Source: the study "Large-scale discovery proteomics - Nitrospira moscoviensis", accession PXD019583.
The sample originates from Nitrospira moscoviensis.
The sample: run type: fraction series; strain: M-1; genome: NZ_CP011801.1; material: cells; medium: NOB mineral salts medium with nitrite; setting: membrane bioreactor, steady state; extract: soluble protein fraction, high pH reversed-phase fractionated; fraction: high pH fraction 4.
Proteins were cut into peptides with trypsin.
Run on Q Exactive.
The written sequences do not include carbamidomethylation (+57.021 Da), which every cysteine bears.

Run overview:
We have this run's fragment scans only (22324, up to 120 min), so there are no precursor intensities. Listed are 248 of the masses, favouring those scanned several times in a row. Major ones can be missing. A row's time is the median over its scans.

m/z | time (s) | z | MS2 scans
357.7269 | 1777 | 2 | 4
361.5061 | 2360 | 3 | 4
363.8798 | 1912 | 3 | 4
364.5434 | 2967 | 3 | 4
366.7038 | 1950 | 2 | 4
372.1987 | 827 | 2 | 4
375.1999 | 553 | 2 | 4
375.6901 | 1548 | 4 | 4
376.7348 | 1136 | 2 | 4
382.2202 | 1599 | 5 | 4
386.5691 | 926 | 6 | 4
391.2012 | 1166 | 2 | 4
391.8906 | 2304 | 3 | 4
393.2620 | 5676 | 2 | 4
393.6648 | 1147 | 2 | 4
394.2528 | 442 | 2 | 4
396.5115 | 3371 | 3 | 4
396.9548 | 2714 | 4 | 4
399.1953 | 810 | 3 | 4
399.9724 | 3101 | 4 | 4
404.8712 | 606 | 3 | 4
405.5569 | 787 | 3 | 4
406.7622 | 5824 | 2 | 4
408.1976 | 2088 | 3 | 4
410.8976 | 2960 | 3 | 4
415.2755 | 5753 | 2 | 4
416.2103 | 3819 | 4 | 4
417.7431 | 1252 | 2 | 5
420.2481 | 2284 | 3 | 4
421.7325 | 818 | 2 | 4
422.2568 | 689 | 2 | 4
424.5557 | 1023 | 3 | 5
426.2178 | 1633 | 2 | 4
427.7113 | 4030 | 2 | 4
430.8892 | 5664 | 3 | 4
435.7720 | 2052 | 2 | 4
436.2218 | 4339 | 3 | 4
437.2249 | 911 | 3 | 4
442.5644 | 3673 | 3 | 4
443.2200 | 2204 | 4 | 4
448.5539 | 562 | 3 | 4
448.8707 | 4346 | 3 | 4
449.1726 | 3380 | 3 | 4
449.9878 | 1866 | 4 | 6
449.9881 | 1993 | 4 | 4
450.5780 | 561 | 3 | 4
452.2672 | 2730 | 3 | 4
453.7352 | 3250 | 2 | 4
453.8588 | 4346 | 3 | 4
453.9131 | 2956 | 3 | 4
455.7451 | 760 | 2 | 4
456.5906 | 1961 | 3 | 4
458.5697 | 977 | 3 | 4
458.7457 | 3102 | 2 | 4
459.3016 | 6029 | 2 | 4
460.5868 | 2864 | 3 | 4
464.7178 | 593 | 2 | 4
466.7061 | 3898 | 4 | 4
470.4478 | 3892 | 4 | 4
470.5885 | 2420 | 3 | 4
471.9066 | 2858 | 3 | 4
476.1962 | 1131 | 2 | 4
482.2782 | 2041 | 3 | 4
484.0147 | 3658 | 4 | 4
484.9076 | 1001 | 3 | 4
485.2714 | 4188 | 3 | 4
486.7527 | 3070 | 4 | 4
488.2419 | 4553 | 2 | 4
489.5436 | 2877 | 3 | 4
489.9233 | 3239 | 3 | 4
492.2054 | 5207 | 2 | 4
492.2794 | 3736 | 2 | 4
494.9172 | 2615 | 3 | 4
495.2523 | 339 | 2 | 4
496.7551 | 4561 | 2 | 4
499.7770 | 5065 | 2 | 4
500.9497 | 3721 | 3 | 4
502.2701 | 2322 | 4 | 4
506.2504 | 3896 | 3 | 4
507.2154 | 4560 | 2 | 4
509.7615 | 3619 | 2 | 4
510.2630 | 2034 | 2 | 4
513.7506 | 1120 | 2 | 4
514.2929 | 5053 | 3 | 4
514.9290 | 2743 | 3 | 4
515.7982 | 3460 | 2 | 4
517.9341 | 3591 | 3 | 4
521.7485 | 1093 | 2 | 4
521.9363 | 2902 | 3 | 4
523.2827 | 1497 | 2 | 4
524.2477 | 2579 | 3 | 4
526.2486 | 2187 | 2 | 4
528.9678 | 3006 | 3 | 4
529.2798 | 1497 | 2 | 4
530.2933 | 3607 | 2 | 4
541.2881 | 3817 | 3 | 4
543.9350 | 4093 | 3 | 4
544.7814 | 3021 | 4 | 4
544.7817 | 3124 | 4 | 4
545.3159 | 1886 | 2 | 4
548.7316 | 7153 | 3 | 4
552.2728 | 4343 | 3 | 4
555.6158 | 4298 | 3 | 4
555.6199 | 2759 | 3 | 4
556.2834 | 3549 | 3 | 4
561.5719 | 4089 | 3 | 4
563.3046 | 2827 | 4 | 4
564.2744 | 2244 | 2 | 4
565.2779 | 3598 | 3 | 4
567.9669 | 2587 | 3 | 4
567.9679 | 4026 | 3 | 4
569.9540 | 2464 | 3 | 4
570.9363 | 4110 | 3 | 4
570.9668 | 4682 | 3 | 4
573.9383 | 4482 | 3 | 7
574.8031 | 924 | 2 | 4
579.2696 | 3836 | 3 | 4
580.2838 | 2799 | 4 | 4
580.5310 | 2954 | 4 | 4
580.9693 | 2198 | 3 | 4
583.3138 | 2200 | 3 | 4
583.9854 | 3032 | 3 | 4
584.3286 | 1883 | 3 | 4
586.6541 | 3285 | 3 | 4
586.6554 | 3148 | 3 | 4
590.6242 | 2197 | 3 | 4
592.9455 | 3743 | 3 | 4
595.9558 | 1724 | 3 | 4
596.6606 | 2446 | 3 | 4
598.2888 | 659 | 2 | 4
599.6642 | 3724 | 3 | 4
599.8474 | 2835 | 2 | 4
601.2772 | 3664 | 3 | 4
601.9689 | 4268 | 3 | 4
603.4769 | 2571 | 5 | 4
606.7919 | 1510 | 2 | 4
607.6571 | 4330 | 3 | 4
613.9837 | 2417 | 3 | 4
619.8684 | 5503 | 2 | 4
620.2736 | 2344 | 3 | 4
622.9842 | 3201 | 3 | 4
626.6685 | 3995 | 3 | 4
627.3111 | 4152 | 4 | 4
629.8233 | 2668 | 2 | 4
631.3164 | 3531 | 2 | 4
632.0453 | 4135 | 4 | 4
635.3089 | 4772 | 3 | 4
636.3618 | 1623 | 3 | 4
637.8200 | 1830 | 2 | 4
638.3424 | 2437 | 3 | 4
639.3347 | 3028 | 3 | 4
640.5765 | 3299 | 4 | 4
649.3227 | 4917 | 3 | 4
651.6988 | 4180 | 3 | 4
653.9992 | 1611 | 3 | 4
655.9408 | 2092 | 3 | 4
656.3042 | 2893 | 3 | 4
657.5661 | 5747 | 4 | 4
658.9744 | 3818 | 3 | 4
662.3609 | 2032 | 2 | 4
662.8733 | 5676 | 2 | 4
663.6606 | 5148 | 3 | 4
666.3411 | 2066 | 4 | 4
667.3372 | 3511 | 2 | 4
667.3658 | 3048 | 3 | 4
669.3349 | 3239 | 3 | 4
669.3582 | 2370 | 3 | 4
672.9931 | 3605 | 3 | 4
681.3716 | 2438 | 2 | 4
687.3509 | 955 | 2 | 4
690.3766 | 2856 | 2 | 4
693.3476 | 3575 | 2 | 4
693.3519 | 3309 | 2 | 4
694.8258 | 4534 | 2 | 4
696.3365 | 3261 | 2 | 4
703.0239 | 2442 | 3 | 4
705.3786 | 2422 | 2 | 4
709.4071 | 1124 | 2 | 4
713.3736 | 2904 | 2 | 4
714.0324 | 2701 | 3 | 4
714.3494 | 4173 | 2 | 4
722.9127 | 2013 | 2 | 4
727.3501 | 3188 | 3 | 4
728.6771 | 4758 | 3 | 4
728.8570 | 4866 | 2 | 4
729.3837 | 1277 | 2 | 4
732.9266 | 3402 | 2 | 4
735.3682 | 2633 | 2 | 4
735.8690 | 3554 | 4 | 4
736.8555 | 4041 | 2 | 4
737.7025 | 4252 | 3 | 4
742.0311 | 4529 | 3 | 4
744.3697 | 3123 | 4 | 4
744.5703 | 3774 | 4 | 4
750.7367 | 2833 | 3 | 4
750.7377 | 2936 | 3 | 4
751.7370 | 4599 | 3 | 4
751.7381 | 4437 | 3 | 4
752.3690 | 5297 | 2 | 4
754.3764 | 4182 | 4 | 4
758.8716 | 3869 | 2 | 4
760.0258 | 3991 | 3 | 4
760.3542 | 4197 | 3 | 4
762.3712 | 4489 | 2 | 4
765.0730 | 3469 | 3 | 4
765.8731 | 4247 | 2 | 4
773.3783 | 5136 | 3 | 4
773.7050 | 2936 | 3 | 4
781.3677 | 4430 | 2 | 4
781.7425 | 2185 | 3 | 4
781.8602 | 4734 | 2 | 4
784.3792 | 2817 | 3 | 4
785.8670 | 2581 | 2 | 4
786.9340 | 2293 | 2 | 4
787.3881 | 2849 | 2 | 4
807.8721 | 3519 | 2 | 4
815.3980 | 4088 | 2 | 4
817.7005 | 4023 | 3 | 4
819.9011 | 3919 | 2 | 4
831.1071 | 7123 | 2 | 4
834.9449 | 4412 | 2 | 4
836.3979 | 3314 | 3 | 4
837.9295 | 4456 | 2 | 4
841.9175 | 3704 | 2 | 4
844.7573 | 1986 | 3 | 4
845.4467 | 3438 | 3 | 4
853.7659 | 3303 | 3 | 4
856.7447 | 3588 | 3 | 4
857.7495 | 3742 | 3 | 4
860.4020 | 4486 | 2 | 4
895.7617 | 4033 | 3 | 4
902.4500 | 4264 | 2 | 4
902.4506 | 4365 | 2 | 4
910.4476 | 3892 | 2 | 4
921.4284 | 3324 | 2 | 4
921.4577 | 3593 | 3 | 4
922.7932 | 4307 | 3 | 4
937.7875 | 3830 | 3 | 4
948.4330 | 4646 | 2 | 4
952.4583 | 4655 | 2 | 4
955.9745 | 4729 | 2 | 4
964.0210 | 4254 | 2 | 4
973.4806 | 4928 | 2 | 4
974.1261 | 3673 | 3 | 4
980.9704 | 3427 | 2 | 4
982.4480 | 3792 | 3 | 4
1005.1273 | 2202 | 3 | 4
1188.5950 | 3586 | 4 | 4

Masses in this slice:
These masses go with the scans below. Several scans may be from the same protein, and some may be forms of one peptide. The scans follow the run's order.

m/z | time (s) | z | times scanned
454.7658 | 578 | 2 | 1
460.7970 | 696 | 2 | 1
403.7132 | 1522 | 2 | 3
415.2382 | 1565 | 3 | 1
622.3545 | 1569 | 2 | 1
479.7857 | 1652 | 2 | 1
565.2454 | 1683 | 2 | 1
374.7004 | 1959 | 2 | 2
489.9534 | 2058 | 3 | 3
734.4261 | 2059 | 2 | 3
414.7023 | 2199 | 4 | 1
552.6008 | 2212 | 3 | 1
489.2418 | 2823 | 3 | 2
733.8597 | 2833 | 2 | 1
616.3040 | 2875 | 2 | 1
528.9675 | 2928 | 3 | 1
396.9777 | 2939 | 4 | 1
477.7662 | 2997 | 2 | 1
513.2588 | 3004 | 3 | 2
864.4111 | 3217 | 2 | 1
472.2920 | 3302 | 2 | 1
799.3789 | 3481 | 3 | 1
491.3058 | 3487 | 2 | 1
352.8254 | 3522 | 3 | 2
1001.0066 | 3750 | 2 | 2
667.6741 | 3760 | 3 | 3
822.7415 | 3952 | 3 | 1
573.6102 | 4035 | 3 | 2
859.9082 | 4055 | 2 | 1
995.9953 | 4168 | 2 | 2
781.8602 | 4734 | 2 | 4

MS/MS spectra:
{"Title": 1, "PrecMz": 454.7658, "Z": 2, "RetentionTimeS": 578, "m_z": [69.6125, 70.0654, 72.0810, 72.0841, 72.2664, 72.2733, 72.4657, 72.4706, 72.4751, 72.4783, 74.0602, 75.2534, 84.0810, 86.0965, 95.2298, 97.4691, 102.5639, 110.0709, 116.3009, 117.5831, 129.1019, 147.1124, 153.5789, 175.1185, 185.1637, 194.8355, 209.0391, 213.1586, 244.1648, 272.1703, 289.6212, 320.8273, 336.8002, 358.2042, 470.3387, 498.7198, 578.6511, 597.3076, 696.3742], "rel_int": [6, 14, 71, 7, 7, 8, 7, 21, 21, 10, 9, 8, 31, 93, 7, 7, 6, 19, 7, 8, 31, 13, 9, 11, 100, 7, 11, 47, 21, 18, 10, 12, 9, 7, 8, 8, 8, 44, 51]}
Shortlist:
  VIVSTHPR - 0.95
From: UDP-N-acetylglucosamine 2-epimerase (NITMOv2_3487, A0A0K2GG94)
Peak annotations:
175.1185,y1+
272.1703,y2+
597.3076,y5+
696.3742,y6+
213.1586,b2+
185.1637,a2+
70.0654,immonium P
72.0810,immonium V
74.0602,immonium T
86.0965,immonium L/I
110.0709,immonium H

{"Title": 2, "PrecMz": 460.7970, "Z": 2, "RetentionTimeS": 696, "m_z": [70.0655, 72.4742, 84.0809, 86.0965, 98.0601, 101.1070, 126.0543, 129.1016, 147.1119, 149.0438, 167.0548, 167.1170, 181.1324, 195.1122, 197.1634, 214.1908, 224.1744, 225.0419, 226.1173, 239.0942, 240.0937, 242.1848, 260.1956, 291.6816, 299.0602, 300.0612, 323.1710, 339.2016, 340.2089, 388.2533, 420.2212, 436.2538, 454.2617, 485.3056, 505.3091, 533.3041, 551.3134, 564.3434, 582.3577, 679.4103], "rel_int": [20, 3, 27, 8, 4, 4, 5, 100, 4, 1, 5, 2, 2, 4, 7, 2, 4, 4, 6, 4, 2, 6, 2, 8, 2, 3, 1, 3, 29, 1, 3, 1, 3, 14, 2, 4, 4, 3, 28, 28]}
Shortlist:
  KIPPPQLK - 0.99
From: Uncharacterized protein (NITMOv2_3627, A0A0K2GGQ6)
Peak annotations:
147.1119,y1+
260.1956,y2+
388.2533,y3+
485.3056,y4+
582.3577,y5+
291.6816,y5++
679.4103,y6+
340.2089,y6++
242.1848,b2+
129.1016,y1-H2O+
224.1744,b2-H2O+
101.1070,a1+
214.1908,a2+
167.1170,internal PP-CO
195.1122,internal PP
226.1173,internal PQ
323.1710,internal PPQ
339.2016,internal PQL
420.2212,internal PPPQ
436.2538,internal PPQL
533.3041,internal PPPQL
70.0655,immonium P
84.0809,immonium K-NH3
86.0965,immonium L/I

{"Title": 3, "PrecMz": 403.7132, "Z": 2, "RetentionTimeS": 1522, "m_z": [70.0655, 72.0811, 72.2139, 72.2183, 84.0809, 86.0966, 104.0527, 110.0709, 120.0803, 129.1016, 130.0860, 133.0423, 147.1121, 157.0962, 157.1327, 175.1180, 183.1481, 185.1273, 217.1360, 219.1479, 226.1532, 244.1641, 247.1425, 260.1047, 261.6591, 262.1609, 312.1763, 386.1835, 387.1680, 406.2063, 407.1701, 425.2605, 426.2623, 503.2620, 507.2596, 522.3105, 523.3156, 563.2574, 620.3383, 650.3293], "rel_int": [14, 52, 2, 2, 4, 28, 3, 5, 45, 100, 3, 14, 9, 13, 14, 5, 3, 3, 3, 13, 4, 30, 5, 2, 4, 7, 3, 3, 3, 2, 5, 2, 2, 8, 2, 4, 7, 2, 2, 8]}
Shortlist:
  GVFVCPK - 0.95
From: Uncharacterized protein (NITMOv2_3606, A0A0K2GGB8)
Peak annotations:
147.1121,y1+
244.1641,y2+
503.2620,y4+
650.3293,y5+
157.0962,b2+
563.2574,b5+
130.0860,y1-NH3+
226.1532,y2-H2O+
386.1835,y3-H2O+
387.1680,y3-NH3+
129.1016,a2+
219.1479,internal VF-CO
247.1425,internal VF
260.1047,internal VC
407.1701,internal FVC
70.0655,immonium P
72.0811,immonium V
84.0809,immonium K-NH3
120.0803,immonium F
133.0423,immonium C(cam)

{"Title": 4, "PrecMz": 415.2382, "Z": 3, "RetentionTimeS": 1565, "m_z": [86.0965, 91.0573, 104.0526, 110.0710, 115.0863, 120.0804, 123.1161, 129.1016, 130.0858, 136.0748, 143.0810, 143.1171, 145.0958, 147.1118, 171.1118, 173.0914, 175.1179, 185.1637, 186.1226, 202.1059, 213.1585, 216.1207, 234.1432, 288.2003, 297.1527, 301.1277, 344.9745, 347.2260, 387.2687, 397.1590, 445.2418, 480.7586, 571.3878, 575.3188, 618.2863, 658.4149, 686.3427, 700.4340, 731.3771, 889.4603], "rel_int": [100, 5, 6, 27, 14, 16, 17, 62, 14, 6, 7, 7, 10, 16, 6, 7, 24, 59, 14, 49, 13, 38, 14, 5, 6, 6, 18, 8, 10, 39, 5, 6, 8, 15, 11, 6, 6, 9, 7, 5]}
Shortlist:
  LVAAGKEPMLSK - 0.99
From: Uncharacterized protein (NITMOv2_3627, A0A0K2GGQ6)
Peak annotations:
147.1118,y1+
234.1432,y2+
347.2260,y3+
575.3188,y5+
445.2418,y8++
480.7586,y9++
213.1585,b2+
129.1016,y1-H2O+
130.0858,y1-NH3+
686.3427,y6-H2O+
185.1637,a2+
86.0965,immonium L/I
104.0526,immonium M

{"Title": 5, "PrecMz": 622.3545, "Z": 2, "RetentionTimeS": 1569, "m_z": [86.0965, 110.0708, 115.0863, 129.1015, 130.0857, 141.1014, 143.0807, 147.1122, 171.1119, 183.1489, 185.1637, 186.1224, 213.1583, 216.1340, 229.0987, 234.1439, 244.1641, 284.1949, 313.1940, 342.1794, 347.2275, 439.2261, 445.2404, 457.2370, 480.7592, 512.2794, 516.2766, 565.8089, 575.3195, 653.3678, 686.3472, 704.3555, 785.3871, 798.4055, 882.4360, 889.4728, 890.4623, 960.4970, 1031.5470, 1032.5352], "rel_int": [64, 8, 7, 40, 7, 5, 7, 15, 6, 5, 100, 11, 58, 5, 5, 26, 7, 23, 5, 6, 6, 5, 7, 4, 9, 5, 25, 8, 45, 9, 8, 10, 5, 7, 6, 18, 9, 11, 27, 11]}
Same neutral mass as scan 4, in a different charge state and at about the same time. Recurring here: that scan's b2+, y1+, y2+, y3+, y5+, y8++ and y9++.
Shortlist:
  LVAAGKEPMLSK - 0.99
From: Uncharacterized protein (NITMOv2_3627, A0A0K2GGQ6)
Peak annotations:
147.1122,y1+
234.1439,y2+
347.2275,y3+
575.3195,y5+
704.3555,y6+
889.4728,y8+
445.2404,y8++
480.7592,y9++
1031.5470,y10+
516.2766,y10++
565.8089,y11++
213.1583,b2+
284.1949,b3+
129.1015,y1-H2O+
130.0857,y1-NH3+
216.1340,y2-H2O+
686.3472,y6-H2O+
185.1637,a2+
115.0863,internal AA-CO
143.0807,internal AA
171.1119,internal VA
186.1224,internal GK
229.0987,internal PM
342.1794,internal PML
86.0965,immonium L/I

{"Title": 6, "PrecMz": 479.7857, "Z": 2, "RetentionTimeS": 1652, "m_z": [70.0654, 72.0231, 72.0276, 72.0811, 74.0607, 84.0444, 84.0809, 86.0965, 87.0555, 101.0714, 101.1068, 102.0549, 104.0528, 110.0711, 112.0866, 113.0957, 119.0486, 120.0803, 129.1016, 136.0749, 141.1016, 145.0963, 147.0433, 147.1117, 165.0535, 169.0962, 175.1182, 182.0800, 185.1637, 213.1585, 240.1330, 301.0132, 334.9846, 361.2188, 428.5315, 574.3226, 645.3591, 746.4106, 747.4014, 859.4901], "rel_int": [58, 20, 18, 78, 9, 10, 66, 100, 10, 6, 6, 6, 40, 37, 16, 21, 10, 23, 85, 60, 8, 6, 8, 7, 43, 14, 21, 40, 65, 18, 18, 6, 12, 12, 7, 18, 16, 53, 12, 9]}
Shortlist:
  VLTANVVSR - 0.99
From: Uncharacterized protein (NITMOv2_1258, A0A0K2G9P0)
Peak annotations:
175.1182,y1+
361.2188,y3+
574.3226,y5+
645.3591,y6+
746.4106,y7+
859.4901,y8+
213.1585,b2+
185.1637,a2+
72.0811,immonium V
74.0607,immonium T
86.0965,immonium L/I
87.0555,immonium N
112.0866,immonium R-NH3

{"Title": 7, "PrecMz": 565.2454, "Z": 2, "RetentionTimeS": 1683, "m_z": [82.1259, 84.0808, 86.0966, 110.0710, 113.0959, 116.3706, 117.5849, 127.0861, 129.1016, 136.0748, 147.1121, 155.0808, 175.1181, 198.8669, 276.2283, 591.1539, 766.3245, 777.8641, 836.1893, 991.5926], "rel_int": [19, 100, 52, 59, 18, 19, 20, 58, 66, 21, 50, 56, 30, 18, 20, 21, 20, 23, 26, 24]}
Shortlist: no peptide assigned

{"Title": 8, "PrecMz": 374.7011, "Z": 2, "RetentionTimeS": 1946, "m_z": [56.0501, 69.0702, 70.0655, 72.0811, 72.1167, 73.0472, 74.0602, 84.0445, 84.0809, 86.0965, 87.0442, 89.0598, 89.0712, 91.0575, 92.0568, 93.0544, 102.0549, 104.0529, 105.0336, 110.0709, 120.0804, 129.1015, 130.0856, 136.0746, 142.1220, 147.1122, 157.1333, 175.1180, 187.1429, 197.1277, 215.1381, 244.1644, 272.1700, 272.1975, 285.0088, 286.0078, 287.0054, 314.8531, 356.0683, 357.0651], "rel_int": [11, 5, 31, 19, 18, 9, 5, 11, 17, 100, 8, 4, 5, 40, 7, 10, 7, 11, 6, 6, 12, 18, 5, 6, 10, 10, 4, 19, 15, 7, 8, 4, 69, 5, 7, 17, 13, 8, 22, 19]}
Shortlist: not identified

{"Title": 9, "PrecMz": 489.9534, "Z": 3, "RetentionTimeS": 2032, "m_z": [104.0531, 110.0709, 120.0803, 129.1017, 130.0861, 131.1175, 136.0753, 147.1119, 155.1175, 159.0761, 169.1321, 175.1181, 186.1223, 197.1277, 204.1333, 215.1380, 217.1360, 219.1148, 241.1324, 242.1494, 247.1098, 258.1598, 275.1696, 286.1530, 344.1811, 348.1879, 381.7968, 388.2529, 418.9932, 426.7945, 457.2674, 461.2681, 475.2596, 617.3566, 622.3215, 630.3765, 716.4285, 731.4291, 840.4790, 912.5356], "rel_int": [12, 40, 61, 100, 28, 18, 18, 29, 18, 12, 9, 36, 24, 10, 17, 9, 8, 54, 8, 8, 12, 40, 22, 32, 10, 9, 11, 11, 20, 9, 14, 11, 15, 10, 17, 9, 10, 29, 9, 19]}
Shortlist:
  LQEGKPVVGVLGGSK - 0.90
From: N5-carboxyaminoimidazole ribonucleotide mutase (purE, A0A0K2GI72)
Peak annotations:
147.1119,y1+
348.1879,y4+
461.2681,y5+
617.3566,y7+
716.4285,y8+
912.5356,y10+
242.1494,b2+
129.1017,y1-H2O+
130.0861,y1-NH3+

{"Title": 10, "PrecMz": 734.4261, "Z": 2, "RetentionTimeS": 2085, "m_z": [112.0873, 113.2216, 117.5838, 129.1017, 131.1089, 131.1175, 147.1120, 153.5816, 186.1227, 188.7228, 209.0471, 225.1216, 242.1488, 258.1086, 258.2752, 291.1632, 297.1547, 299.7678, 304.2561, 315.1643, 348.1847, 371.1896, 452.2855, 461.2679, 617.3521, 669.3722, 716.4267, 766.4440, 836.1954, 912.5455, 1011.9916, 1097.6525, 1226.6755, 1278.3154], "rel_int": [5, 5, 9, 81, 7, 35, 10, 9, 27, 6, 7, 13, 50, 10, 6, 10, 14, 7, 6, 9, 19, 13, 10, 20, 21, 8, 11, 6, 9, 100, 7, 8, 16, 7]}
The same neutral mass as scan 9, at another charge. Shared peaks include scan 9's b2+, y1+, y4+, y5+, y7+, y8+ and y10+.
Shortlist:
  LQEGKPVVGVLGGSK - 0.99
From: N5-carboxyaminoimidazole ribonucleotide mutase (purE, A0A0K2GI72)
Peak annotations:
147.1120,y1+
291.1632,y3+
348.1847,y4+
461.2679,y5+
617.3521,y7+
716.4267,y8+
912.5455,y10+
1097.6525,y12+
242.1488,b2+
371.1896,b3+
129.1017,y1-H2O+
669.3722,y14-NH3++
225.1216,b2-NH3+
186.1227,internal GK
258.1086,internal QE
297.1547,internal EGK-H2O
315.1643,internal EGK
452.2855,internal PVVGV

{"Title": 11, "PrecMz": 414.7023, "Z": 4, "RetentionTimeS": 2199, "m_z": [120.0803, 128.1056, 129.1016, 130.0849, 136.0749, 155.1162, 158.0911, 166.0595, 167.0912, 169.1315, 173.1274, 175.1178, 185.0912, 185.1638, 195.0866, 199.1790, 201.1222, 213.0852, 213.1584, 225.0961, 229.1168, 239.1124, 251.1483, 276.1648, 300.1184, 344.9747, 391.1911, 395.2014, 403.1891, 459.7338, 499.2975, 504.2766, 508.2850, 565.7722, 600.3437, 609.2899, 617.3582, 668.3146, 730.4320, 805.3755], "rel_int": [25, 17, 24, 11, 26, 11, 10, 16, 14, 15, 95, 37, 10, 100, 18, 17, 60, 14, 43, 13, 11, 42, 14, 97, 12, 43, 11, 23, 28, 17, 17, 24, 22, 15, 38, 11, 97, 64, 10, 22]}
Shortlist:
  TVTHSPDLHCLGYR - 0.99
From: Putative Ribonuclease Z (NITMOv2_0470, A0A0K2G7H4)
Peak annotations:
175.1178,y1+
395.2014,y3+
508.2850,y4+
668.3146,y5+
805.3755,y6+
403.1891,y6++
459.7338,y7++
565.7722,y9++
609.2899,y10++
201.1222,b2+
158.0911,y1-NH3+
173.1274,a2+
300.1184,internal SPD
136.0749,immonium Y

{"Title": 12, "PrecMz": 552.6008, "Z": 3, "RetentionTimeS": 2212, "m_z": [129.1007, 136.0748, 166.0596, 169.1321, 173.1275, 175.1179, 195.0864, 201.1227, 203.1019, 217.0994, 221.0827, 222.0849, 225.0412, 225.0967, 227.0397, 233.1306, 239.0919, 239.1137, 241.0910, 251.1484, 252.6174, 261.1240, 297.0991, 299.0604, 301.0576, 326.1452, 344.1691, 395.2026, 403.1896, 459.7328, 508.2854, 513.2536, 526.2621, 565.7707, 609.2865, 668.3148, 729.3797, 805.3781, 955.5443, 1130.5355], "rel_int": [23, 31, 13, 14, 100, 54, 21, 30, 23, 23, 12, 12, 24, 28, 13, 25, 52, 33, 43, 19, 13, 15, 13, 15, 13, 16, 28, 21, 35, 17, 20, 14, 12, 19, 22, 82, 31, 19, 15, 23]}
Same neutral mass as scan 11, in a different charge state and at about the same time. Shared peaks include scan 11's y3+, y4+, y5+, y6+, y6++, y7++, y9++ and y10++.
Shortlist:
  TVTHSPDLHCLGYR - 0.99
From: Putative Ribonuclease Z (NITMOv2_0470, A0A0K2G7H4)
Peak annotations:
175.1179,y1+
395.2026,y3+
508.2854,y4+
668.3148,y5+
805.3781,y6+
403.1896,y6++
459.7328,y7++
1130.5355,y9+
565.7707,y9++
609.2865,y10++
201.1227,b2+
526.2621,b5+
326.1452,y5-NH3++
173.1275,a2+
225.0967,internal HS
239.1137,internal TH
251.1484,internal LH
136.0748,immonium Y

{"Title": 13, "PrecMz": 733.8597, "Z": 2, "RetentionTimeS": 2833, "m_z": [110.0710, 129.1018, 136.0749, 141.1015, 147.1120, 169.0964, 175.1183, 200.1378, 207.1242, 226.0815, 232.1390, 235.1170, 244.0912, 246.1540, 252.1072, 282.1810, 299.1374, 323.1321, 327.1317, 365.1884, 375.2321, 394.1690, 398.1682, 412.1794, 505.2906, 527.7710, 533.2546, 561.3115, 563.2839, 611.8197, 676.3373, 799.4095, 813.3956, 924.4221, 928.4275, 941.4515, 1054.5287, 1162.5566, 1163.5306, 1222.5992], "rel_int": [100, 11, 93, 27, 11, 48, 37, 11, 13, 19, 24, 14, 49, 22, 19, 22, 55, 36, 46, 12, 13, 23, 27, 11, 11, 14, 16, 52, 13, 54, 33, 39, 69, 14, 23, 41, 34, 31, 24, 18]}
Shortlist:
  ENPALQHDWSLR selected as M+1 - 0.99
From: Alpha-1,4-glucan:maltose-1-phosphate maltosyltransferase (glgE, A0A0K2GI06)
Peak annotations:
175.1183,y1+
375.2321,y3+
561.3115,y4+
676.3373,y5+
813.3956,y6+
941.4515,y7+
1054.5287,y8+
527.7710,y8++
563.2839,y9++
611.8197,y10++
244.0912,b2+
412.1794,b4+
924.4221,y7-NH3+
226.0815,b2-H2O+
323.1321,b3-H2O+
394.1690,b4-H2O+
141.1015,internal PA-CO
169.0964,internal PA
282.1810,internal PAL
110.0710,immonium H

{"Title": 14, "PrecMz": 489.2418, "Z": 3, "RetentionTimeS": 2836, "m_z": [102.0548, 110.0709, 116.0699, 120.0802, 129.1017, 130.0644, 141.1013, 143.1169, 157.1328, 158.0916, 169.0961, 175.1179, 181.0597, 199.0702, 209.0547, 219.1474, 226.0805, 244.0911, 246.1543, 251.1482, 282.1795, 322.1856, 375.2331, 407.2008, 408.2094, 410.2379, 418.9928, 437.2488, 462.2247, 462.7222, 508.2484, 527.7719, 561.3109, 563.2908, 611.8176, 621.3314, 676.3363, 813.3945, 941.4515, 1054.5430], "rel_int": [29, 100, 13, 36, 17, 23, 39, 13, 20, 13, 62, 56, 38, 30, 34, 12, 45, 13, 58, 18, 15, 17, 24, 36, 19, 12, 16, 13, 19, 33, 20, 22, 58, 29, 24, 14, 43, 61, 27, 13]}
Shortlist:
  ENPALQHDWSLR - 0.99
From: Alpha-1,4-glucan:maltose-1-phosphate maltosyltransferase (glgE, A0A0K2GI06)
Peak annotations:
175.1179,y1+
375.2331,y3+
561.3109,y4+
676.3363,y5+
813.3945,y6+
407.2008,y6++
941.4515,y7+
1054.5430,y8+
527.7719,y8++
563.2908,y9++
611.8176,y10++
244.0911,b2+
158.0916,y1-NH3+
462.2247,y7-H2O++
226.0805,b2-H2O+
102.0548,a1+
141.1013,internal PA-CO
169.0961,internal PA
282.1795,internal PAL
410.2379,internal PALQ
110.0709,immonium H

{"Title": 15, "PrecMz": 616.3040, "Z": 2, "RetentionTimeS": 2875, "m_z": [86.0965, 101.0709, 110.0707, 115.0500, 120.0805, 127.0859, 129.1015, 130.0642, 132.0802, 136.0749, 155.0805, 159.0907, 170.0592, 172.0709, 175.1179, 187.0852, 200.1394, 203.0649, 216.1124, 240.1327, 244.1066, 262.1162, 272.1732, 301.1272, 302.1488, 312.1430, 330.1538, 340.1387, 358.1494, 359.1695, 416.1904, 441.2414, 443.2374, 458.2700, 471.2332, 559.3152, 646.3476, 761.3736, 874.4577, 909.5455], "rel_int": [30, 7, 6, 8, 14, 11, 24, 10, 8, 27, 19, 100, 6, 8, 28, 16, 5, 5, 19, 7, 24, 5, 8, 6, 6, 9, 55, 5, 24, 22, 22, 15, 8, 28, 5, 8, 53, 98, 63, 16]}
Shortlist:
  GGGWIDSTPSVR - 0.99
From: Sulfatase-modifying factor enzyme-like domain-containing protein (NITMOv2_4541, A0A0K2GJ04)
Peak annotations:
175.1179,y1+
458.2700,y4+
559.3152,y5+
646.3476,y6+
761.3736,y7+
874.4577,y8+
115.0500,b2+
172.0709,b3+
358.1494,b4+
471.2332,b5+
441.2414,y4-NH3+
340.1387,b4-H2O+
330.1538,a4+
443.2374,a5+
203.0649,internal DS
216.1124,internal GW-CO
244.1066,internal GW
301.1272,internal GGW
86.0965,immonium L/I
159.0907,immonium W

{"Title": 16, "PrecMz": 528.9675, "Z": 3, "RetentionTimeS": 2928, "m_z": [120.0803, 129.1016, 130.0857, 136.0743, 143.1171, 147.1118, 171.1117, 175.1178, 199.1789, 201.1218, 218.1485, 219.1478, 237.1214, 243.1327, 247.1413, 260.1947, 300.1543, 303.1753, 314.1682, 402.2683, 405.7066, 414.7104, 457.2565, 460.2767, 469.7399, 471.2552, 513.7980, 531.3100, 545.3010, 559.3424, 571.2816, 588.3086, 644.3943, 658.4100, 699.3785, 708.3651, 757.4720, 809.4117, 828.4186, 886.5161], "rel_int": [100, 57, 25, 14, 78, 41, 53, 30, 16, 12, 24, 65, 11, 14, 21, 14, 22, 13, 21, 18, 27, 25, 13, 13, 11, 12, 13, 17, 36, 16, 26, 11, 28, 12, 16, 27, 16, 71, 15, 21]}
Shortlist:
  VAREDKEILEALAK - 0.99
From: Peroxiredoxin (bcp2, A0A0K2GIB3)
Peak annotations:
147.1118,y1+
218.1485,y2+
402.2683,y4+
531.3100,y5+
644.3943,y6+
757.4720,y7+
886.5161,y8+
171.1117,b2+
571.2816,b5+
699.3785,b6+
828.4186,b7+
414.7104,b7++
471.2552,b8++
129.1016,y1-H2O+
130.0857,y1-NH3+
201.1218,y2-NH3+
405.7066,b7-H2O++
143.1171,a2+
243.1327,internal EI
314.1682,internal LEA
Looks chimeric with: AVEVVVAELK (2+), giving y2+ 260.1947, b3+ 300.1543, y4+ 460.2767, y5+ 559.3424, y6+ 658.4100

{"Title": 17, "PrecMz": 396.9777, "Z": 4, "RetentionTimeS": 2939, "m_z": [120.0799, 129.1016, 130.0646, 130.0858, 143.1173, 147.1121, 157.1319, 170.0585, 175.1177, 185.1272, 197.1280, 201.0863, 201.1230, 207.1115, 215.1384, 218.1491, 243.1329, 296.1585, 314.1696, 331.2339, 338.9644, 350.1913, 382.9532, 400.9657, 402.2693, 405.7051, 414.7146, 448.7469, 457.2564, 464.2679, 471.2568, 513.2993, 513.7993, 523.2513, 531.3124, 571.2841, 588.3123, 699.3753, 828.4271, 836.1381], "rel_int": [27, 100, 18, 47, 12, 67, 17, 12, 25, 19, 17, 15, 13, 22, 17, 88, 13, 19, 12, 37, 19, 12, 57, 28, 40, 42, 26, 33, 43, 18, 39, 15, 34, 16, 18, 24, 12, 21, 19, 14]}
The same neutral mass as scan 16, in a different charge state and at about the same time. Recurring here: that scan's b6+, b7+, b7++, b8++, y1+, y2+, y4+ and y5+.
Shortlist:
  VAREDKEILEALAK - 0.99
From: Peroxiredoxin (bcp2, A0A0K2GIB3)
Peak annotations:
147.1121,y1+
218.1491,y2+
331.2339,y3+
402.2693,y4+
531.3124,y5+
571.2841,b5+
699.3753,b6+
350.1913,b6++
828.4271,b7+
414.7146,b7++
471.2568,b8++
129.1016,y1-H2O+
130.0858,y1-NH3+
201.1230,y2-NH3+
513.2993,y5-H2O+
405.7051,b7-H2O++
143.1173,a2+
157.1319,internal AL-CO
185.1272,internal AL
201.0863,internal EA
215.1384,internal EI-CO
243.1329,internal EI
296.1585,internal LEA-H2O
314.1696,internal LEA

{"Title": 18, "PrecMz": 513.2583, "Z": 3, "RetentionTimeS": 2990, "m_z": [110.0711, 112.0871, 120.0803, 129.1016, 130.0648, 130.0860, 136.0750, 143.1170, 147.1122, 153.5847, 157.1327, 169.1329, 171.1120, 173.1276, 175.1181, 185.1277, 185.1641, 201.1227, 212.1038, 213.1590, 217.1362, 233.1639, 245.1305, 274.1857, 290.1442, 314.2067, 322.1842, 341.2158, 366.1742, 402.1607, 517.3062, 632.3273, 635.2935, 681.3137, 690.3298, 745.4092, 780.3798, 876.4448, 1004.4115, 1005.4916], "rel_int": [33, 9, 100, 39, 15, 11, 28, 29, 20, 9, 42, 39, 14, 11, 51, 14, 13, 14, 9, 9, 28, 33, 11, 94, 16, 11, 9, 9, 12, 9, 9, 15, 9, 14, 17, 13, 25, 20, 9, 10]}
Shortlist:
  LFGSQEMIDKDVR - 0.99
From: Putative zinc-finger domain-containing protein (NITMOv2_3034, A0A0K2GF19)
Peak annotations:
175.1181,y1+
274.1857,y2+
517.3062,y4+
632.3273,y5+
745.4092,y6+
876.4448,y7+
1005.4916,y8+
1004.4115,b9-NH3+
233.1639,a2+
112.0871,immonium R-NH3
120.0803,immonium F

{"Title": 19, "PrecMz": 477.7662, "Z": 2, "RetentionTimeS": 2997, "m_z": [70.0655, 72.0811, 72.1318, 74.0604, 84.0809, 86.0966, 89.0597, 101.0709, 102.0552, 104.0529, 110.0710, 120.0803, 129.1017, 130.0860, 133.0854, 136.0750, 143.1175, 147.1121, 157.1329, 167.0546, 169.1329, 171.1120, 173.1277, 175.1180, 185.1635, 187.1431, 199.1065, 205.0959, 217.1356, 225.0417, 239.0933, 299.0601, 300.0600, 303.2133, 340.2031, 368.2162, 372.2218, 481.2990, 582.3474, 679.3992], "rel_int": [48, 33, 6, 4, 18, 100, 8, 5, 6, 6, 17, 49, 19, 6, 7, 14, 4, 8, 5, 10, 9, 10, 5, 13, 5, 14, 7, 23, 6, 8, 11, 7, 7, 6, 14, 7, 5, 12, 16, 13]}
Shortlist: not identified

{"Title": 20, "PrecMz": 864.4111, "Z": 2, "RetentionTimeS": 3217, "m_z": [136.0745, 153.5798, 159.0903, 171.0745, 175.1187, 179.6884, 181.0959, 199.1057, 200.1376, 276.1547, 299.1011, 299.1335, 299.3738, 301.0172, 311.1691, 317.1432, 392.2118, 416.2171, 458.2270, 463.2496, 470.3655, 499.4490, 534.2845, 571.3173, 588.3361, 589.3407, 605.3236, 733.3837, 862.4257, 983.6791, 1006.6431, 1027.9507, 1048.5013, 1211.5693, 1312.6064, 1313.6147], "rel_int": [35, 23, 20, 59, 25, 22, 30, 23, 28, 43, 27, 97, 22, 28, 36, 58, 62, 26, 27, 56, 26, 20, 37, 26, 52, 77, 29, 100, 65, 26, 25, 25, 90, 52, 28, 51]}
Shortlist:
  STQVTYWEGAAAASGTK - 0.99
From: AttH domain-containing protein (NITMOv2_0465, A0A0K2G7H1)
Peak annotations:
392.2118,y4+
463.2496,y5+
534.2845,y6+
605.3236,y7+
733.3837,y9+
862.4257,y10+
1048.5013,y11+
1211.5693,y12+
1312.6064,y13+
317.1432,b3+
416.2171,b4+
171.0745,b2-H2O+
299.1335,b3-H2O+
136.0745,immonium Y
159.0903,immonium W

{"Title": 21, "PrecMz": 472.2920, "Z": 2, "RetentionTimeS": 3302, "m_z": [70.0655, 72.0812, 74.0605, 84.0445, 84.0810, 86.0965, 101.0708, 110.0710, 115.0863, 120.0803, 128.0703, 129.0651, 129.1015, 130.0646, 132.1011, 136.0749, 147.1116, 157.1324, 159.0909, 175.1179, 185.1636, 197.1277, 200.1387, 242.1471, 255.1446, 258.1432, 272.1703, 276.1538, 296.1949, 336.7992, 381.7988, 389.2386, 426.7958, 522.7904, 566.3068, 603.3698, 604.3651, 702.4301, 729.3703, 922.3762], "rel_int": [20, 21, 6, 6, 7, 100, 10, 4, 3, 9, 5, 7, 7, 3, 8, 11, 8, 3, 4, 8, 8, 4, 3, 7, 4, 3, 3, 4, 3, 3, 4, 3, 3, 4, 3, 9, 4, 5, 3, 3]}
Shortlist:
  GALVTLLEK - 0.99
From: Acetoacetate metabolism regulatory protein AtoC (atoC, A0A0K2GGS6)
Peak annotations:
147.1116,y1+
276.1538,y2+
389.2386,y3+
603.3698,y5+
702.4301,y6+
129.0651,b2+
242.1471,b3+
129.1015,y1-H2O+
258.1432,y2-H2O+
101.0708,a2+
72.0812,immonium V
74.0605,immonium T
84.0445,immonium E-H2O
84.0810,immonium K-NH3
86.0965,immonium L/I

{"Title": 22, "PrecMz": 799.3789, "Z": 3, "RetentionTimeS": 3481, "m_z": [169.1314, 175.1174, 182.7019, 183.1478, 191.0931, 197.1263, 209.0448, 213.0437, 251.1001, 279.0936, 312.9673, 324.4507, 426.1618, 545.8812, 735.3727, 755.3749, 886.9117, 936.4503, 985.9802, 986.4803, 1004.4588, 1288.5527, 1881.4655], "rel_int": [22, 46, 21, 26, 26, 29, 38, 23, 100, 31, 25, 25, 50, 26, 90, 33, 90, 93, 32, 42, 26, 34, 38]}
Shortlist:
  DYFVVSAHREENVDSPTQFR - 0.90
From: UDP-N-acetylglucosamine 2-epimerase (NITMOv2_3487, A0A0K2GG94)
Peak annotations:
175.1174,y1+
735.3727,y6+
886.9117,y15++
936.4503,y16++
985.9802,y17++
279.0936,b2+
426.1618,b3+
251.1001,a2+
986.4803,y17++ isotope

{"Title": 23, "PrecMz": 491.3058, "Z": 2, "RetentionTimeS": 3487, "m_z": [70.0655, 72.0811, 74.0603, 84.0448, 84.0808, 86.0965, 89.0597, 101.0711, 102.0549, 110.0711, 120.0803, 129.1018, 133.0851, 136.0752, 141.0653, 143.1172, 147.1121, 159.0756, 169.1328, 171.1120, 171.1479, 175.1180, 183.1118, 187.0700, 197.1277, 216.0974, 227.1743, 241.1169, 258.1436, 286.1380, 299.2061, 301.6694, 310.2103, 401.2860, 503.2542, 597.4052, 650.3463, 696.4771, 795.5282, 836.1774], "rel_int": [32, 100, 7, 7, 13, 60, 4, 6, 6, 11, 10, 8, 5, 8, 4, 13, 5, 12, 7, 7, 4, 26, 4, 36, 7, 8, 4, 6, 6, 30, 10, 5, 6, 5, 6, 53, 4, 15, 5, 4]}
Shortlist:
  DAVVPVLIR - 0.99
From: Response regulatory domain-containing protein (NITMOv2_3973, A0A0K2GIB5)
Peak annotations:
175.1180,y1+
401.2860,y3+
597.4052,y5+
299.2061,y5++
696.4771,y6+
187.0700,b2+
286.1380,b3+
159.0756,a2+
258.1436,a3+
143.1172,internal AV-CO
169.1328,internal VP-CO
171.1120,internal AV
197.1277,internal VP
227.1743,internal LI
310.2103,internal PVL
70.0655,immonium P
72.0811,immonium V
86.0965,immonium L/I

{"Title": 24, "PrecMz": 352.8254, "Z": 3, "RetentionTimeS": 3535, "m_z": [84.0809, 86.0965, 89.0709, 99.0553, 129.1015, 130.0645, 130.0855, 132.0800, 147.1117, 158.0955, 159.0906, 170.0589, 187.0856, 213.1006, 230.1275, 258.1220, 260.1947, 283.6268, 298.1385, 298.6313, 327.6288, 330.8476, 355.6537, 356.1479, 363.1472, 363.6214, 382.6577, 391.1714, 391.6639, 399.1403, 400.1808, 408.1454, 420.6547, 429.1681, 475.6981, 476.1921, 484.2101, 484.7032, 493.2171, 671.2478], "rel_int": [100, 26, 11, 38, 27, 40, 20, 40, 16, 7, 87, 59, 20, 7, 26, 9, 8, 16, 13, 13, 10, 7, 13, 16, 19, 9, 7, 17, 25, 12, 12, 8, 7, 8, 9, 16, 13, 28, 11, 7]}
Shortlist:
  AWADSLDLK, carrying a calcium ion in place of two protons (+37.947 Da) at an undetermined site - 0.90
From: Peroxiredoxin (bcp2, A0A0K2GIB3)
Peak annotations:
147.1117,y1+
260.1947,y2+
400.1808,y7++
493.2171,y8++
258.1220,b2+
129.1015,y1-H2O+
130.0855,y1-NH3+
298.1385,y5-H2O++
298.6313,y5-NH3++
355.6537,y6-H2O++
356.1479,y6-NH3++
391.1714,y7-H2O++
391.6639,y7-NH3++
484.2101,y8-H2O++
484.7032,y8-NH3++
230.1275,a2+
84.0809,immonium K-NH3
86.0965,immonium L/I
159.0906,immonium W

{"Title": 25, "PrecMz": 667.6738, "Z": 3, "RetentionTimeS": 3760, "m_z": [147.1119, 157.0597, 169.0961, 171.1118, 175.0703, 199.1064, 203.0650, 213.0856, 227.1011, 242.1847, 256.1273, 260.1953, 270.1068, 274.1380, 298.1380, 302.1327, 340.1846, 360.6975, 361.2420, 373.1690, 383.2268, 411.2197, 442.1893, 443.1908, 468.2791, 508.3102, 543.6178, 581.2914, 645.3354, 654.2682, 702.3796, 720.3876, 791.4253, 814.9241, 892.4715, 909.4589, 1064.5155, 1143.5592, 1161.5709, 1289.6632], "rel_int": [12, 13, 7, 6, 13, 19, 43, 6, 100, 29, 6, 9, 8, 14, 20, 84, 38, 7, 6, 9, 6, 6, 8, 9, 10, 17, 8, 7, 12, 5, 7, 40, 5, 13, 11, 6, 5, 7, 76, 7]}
Shortlist:
  SDVAPEIKPGDTAPDFTLK - 0.99
From: Peroxiredoxin (bcp2, A0A0K2GIB3)
Peak annotations:
147.1119,y1+
260.1953,y2+
361.2420,y3+
508.3102,y4+
720.3876,y6+
360.6975,y6++
791.4253,y7+
892.4715,y8+
1064.5155,y10+
1161.5709,y11+
581.2914,y11++
1289.6632,y12+
645.3354,y12++
814.9241,y15++
203.0650,b2+
302.1327,b3+
373.1690,b4+
242.1847,y2-H2O+
702.3796,y6-H2O+
1143.5592,y11-H2O+
175.0703,a2+
274.1380,a3+
169.0961,internal AP
171.1118,internal VA
199.1064,internal PE-CO
213.0856,internal PD
227.1011,internal PE
270.1068,internal PGD
298.1380,internal APE
340.1846,internal PEI
411.2197,internal APEI
442.1893,internal PGDTA
468.2791,internal PEIK

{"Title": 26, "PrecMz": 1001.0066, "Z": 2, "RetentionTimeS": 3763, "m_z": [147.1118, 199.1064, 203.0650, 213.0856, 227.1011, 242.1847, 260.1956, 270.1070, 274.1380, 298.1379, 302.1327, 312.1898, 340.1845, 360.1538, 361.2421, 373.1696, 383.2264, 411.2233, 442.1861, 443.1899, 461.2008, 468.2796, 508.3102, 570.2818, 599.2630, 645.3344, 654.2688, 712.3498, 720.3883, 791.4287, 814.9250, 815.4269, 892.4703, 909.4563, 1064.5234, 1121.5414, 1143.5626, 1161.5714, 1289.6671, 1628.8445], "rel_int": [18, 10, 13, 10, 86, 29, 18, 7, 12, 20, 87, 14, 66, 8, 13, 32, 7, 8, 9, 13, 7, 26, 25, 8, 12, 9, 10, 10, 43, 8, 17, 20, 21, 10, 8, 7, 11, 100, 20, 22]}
Same neutral mass as scan 25, at another charge and at about the same time. The peaks in common include that scan's y6+, y7+, y8+, y10+, y11+, y12+, y12++ and y15++.
Shortlist:
  SDVAPEIKPGDTAPDFTLK - 0.99
From: Peroxiredoxin (bcp2, A0A0K2GIB3)
Peak annotations:
147.1118,y1+
260.1956,y2+
361.2421,y3+
508.3102,y4+
720.3883,y6+
791.4287,y7+
892.4703,y8+
1064.5234,y10+
1161.5714,y11+
1289.6671,y12+
645.3344,y12++
1628.8445,y15+
814.9250,y15++
203.0650,b2+
302.1327,b3+
373.1696,b4+
599.2630,b6+
712.3498,b7+
242.1847,y2-H2O+
1143.5626,y11-H2O+
274.1380,a3+
199.1064,internal PE-CO
213.0856,internal PD
227.1011,internal PE
270.1070,internal PGD
298.1379,internal APE
340.1845,internal PEI
360.1538,internal PDF
411.2233,internal APEI
461.2008,internal PDFT
468.2796,internal PEIK
815.4269,y15++ isotope

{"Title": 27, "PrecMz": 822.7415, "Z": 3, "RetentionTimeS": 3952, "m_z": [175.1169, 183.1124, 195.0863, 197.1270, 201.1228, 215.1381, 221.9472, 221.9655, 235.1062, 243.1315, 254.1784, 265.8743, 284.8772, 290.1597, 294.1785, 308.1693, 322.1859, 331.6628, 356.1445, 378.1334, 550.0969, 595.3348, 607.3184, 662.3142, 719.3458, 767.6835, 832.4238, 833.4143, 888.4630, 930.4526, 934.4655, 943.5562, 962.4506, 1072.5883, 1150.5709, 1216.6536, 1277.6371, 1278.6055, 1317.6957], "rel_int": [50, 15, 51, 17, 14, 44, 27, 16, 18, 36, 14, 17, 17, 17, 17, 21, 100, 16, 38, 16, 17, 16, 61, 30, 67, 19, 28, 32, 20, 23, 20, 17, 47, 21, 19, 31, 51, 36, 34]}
Shortlist:
  HGIAVEPEEWTGSESLRPLTEK selected as M+1 - 0.90
From: Phosphohistidine phosphatase SixA (NITMOv2_2101, A0A0K2GC44)
Peak annotations:
294.1785,y5++
943.5562,y8+
1072.5883,y9+
1216.6536,y11+
1317.6957,y12+
195.0863,b2+
308.1693,b3+
607.3184,b6+
833.4143,b8+
962.4506,b9+
290.1597,b3-H2O+
934.4655,a9+
356.1445,internal EPE

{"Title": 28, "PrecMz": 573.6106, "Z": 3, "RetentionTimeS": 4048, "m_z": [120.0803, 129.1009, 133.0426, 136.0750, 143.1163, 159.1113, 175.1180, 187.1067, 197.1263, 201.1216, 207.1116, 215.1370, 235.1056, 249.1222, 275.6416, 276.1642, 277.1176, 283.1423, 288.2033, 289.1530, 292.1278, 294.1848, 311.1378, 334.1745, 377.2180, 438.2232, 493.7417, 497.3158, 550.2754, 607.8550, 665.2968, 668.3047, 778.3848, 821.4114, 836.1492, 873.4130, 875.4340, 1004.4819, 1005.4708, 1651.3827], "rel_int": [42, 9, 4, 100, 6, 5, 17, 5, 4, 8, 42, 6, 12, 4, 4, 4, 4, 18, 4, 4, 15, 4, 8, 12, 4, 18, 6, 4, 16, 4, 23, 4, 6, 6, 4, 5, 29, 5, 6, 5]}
Shortlist:
  AYGLYFEPLN[Deamidated]CSKR - 0.99
From: Peroxiredoxin (bcp2, A0A0K2GIB3)
Peak annotations:
175.1180,y1+
550.2754,y4+
275.6416,y4++
665.2968,y5+
778.3848,y6+
875.4340,y7+
438.2232,y7++
1004.4819,y8+
235.1056,b2+
292.1278,b3+
493.7417,y8-H2O++
207.1116,a2+
249.1222,internal FE-CO
277.1176,internal FE
283.1423,internal YF-CO
311.1378,internal YF
334.1745,internal YGL
120.0803,immonium F
133.0426,immonium C(cam)
136.0750,immonium Y

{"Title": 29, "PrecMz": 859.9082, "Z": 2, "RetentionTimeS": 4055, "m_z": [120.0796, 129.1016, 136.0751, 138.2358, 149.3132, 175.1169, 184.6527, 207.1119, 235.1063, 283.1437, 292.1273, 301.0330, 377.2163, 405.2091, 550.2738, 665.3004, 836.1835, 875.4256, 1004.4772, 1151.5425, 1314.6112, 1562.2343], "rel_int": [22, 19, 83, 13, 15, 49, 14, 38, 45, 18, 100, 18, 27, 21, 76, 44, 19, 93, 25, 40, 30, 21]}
Same neutral mass as scan 28, at another charge and at about the same time. The peaks in common include scan 28's b2+, b3+, y1+, y4+, y5+ and y8+.
Shortlist:
  AYGLYFEPLN[Deamidated]CSKR - 0.99
From: Peroxiredoxin (bcp2, A0A0K2GIB3)
Peak annotations:
175.1169,y1+
550.2738,y4+
665.3004,y5+
1004.4772,y8+
1151.5425,y9+
1314.6112,y10+
235.1063,b2+
292.1273,b3+
405.2091,b4+
207.1119,a2+
377.2163,a4+
120.0796,immonium F
136.0751,immonium Y

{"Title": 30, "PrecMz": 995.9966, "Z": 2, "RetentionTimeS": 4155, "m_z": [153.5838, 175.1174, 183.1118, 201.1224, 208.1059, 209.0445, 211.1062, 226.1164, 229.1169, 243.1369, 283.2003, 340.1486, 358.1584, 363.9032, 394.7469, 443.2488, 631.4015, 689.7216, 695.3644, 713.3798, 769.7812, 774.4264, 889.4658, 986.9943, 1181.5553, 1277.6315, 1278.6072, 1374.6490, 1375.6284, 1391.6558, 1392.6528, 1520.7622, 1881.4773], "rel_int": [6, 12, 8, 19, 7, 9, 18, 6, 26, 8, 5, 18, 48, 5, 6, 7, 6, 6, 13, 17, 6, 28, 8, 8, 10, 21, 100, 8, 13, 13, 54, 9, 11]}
Shortlist: none found

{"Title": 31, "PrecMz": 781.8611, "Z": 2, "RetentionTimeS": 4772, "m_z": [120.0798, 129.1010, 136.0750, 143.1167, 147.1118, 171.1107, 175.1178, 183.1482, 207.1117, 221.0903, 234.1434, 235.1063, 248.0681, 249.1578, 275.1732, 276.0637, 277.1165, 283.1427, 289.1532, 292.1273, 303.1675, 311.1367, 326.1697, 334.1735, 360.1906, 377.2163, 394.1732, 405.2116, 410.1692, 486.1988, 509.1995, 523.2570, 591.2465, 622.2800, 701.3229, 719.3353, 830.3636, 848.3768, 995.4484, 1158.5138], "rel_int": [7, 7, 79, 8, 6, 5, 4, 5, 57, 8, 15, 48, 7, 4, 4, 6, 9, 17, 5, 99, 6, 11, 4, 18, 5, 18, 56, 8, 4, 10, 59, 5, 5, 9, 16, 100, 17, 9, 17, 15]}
Relative to scan 29, this peptide measures about 156.09 Da lighter. Shared peaks include scan 29's b2+, b3+ and b4+. Moved by the same mass: scan 29's y4+ to 394.1732 (y3+ here), y5+ to 509.1995 (y4+ here), y8+ to 848.3768 (y7+ here), y9+ to 995.4484 (y8+ here), y10+ to 1158.5138 (y9+ here).
Shortlist:
  AYGLYFEPLN[Deamidated]CSK - 0.99
From: Peroxiredoxin (bcp2, A0A0K2GIB3)
Peak annotations:
147.1118,y1+
234.1434,y2+
394.1732,y3+
509.1995,y4+
622.2800,y5+
719.3353,y6+
848.3768,y7+
995.4484,y8+
1158.5138,y9+
235.1063,b2+
292.1273,b3+
405.2116,b4+
129.1010,y1-H2O+
701.3229,y6-H2O+
830.3636,y7-H2O+
207.1117,a2+
377.2163,a4+
143.1167,internal GL-CO
171.1107,internal GL
221.0903,internal YG
248.0681,internal CS
276.0637,internal N[Deamidated]C
277.1165,internal FE
283.1427,internal YF-CO
311.1367,internal YF
326.1697,internal PLN[Deamidated]
334.1735,internal YGL
486.1988,internal PLN[Deamidated]C
120.0798,immonium F
136.0750,immonium Y

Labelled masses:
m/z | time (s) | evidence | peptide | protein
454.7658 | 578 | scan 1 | VIVSTHPR | UDP-N-acetylglucosamine 2-epimerase (A0A0K2GG94)
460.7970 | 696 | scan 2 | KIPPPQLK | Uncharacterized protein (A0A0K2GGQ6)
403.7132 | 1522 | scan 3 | GVFVCPK | Uncharacterized protein (A0A0K2GGB8)
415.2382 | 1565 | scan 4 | LVAAGKEPMLSK | Uncharacterized protein (A0A0K2GGQ6)
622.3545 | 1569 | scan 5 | LVAAGKEPMLSK | Uncharacterized protein (A0A0K2GGQ6)
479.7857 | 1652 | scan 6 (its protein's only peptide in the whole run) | VLTANVVSR | Uncharacterized protein (A0A0K2G9P0) (rests on one peptide)
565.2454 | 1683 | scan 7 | not assigned | -
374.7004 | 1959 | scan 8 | not assigned | -
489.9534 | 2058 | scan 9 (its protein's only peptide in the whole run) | LQEGKPVVGVLGGSK | purE (rests on one peptide)
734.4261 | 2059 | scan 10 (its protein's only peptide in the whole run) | LQEGKPVVGVLGGSK | purE (rests on one peptide)
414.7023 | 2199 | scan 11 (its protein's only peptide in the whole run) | TVTHSPDLHCLGYR | Putative Ribonuclease Z (A0A0K2G7H4) (rests on one peptide)
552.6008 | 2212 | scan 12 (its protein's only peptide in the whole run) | TVTHSPDLHCLGYR | Putative Ribonuclease Z (A0A0K2G7H4) (rests on one peptide)
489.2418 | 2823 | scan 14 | ENPALQHDWSLR | glgE
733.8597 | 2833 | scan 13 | ENPALQHDWSLR selected as M+1 | glgE
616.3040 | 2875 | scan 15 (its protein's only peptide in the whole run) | GGGWIDSTPSVR | Sulfatase-modifying factor enzyme-like domain-containing protein (A0A0K2GJ04) (rests on one peptide)
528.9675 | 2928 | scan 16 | VAREDKEILEALAK | bcp2
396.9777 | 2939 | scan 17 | VAREDKEILEALAK | bcp2
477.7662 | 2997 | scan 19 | not assigned | -
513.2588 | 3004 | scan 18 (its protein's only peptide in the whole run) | LFGSQEMIDKDVR | Putative zinc-finger domain-containing protein (A0A0K2GF19) (rests on one peptide)
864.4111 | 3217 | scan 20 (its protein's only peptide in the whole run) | STQVTYWEGAAAASGTK | AttH domain-containing protein (A0A0K2G7H1) (rests on one peptide)
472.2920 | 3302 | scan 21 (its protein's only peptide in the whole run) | GALVTLLEK | atoC (rests on one peptide)
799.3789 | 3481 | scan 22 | DYFVVSAHREENVDSPTQFR | UDP-N-acetylglucosamine 2-epimerase (A0A0K2GG94)
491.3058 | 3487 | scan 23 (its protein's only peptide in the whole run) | DAVVPVLIR | Response regulatory domain-containing protein (A0A0K2GIB5) (rests on one peptide)
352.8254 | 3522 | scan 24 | AWADSLDLK, carrying a calcium ion in place of two protons (+37.947 Da) at an undetermined site | bcp2
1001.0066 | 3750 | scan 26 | SDVAPEIKPGDTAPDFTLK | bcp2
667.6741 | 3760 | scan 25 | SDVAPEIKPGDTAPDFTLK | bcp2
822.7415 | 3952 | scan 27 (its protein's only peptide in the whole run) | HGIAVEPEEWTGSESLRPLTEK selected as M+1 | Phosphohistidine phosphatase SixA (A0A0K2GC44) (rests on one peptide)
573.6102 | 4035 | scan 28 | AYGLYFEPLN[Deamidated]CSKR | bcp2
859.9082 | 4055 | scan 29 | AYGLYFEPLN[Deamidated]CSKR | bcp2
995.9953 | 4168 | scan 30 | not assigned | -
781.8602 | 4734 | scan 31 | AYGLYFEPLN[Deamidated]CSK | bcp2

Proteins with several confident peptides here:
- Scans 1 and 22: 2 peptides of UDP-N-acetylglucosamine 2-epimerase (NITMOv2_3487, A0A0K2GG94). These scans cover residues 199-218 and 235-242 of its 376 residues.
- Scans 2, 4 and 5: 2 peptides of Uncharacterized protein (NITMOv2_3627, A0A0K2GGQ6). These scans cover residues 192-203 and 216-223 of its 332 residues.
- Scans 16, 17, 24, 25, 26, 28, 29 and 31: 5 peptides of Peroxiredoxin (bcp2, A0A0K2GIB3). These scans cover residues 2-20, 85-93, 107-120 and 141-154 of its 156 residues.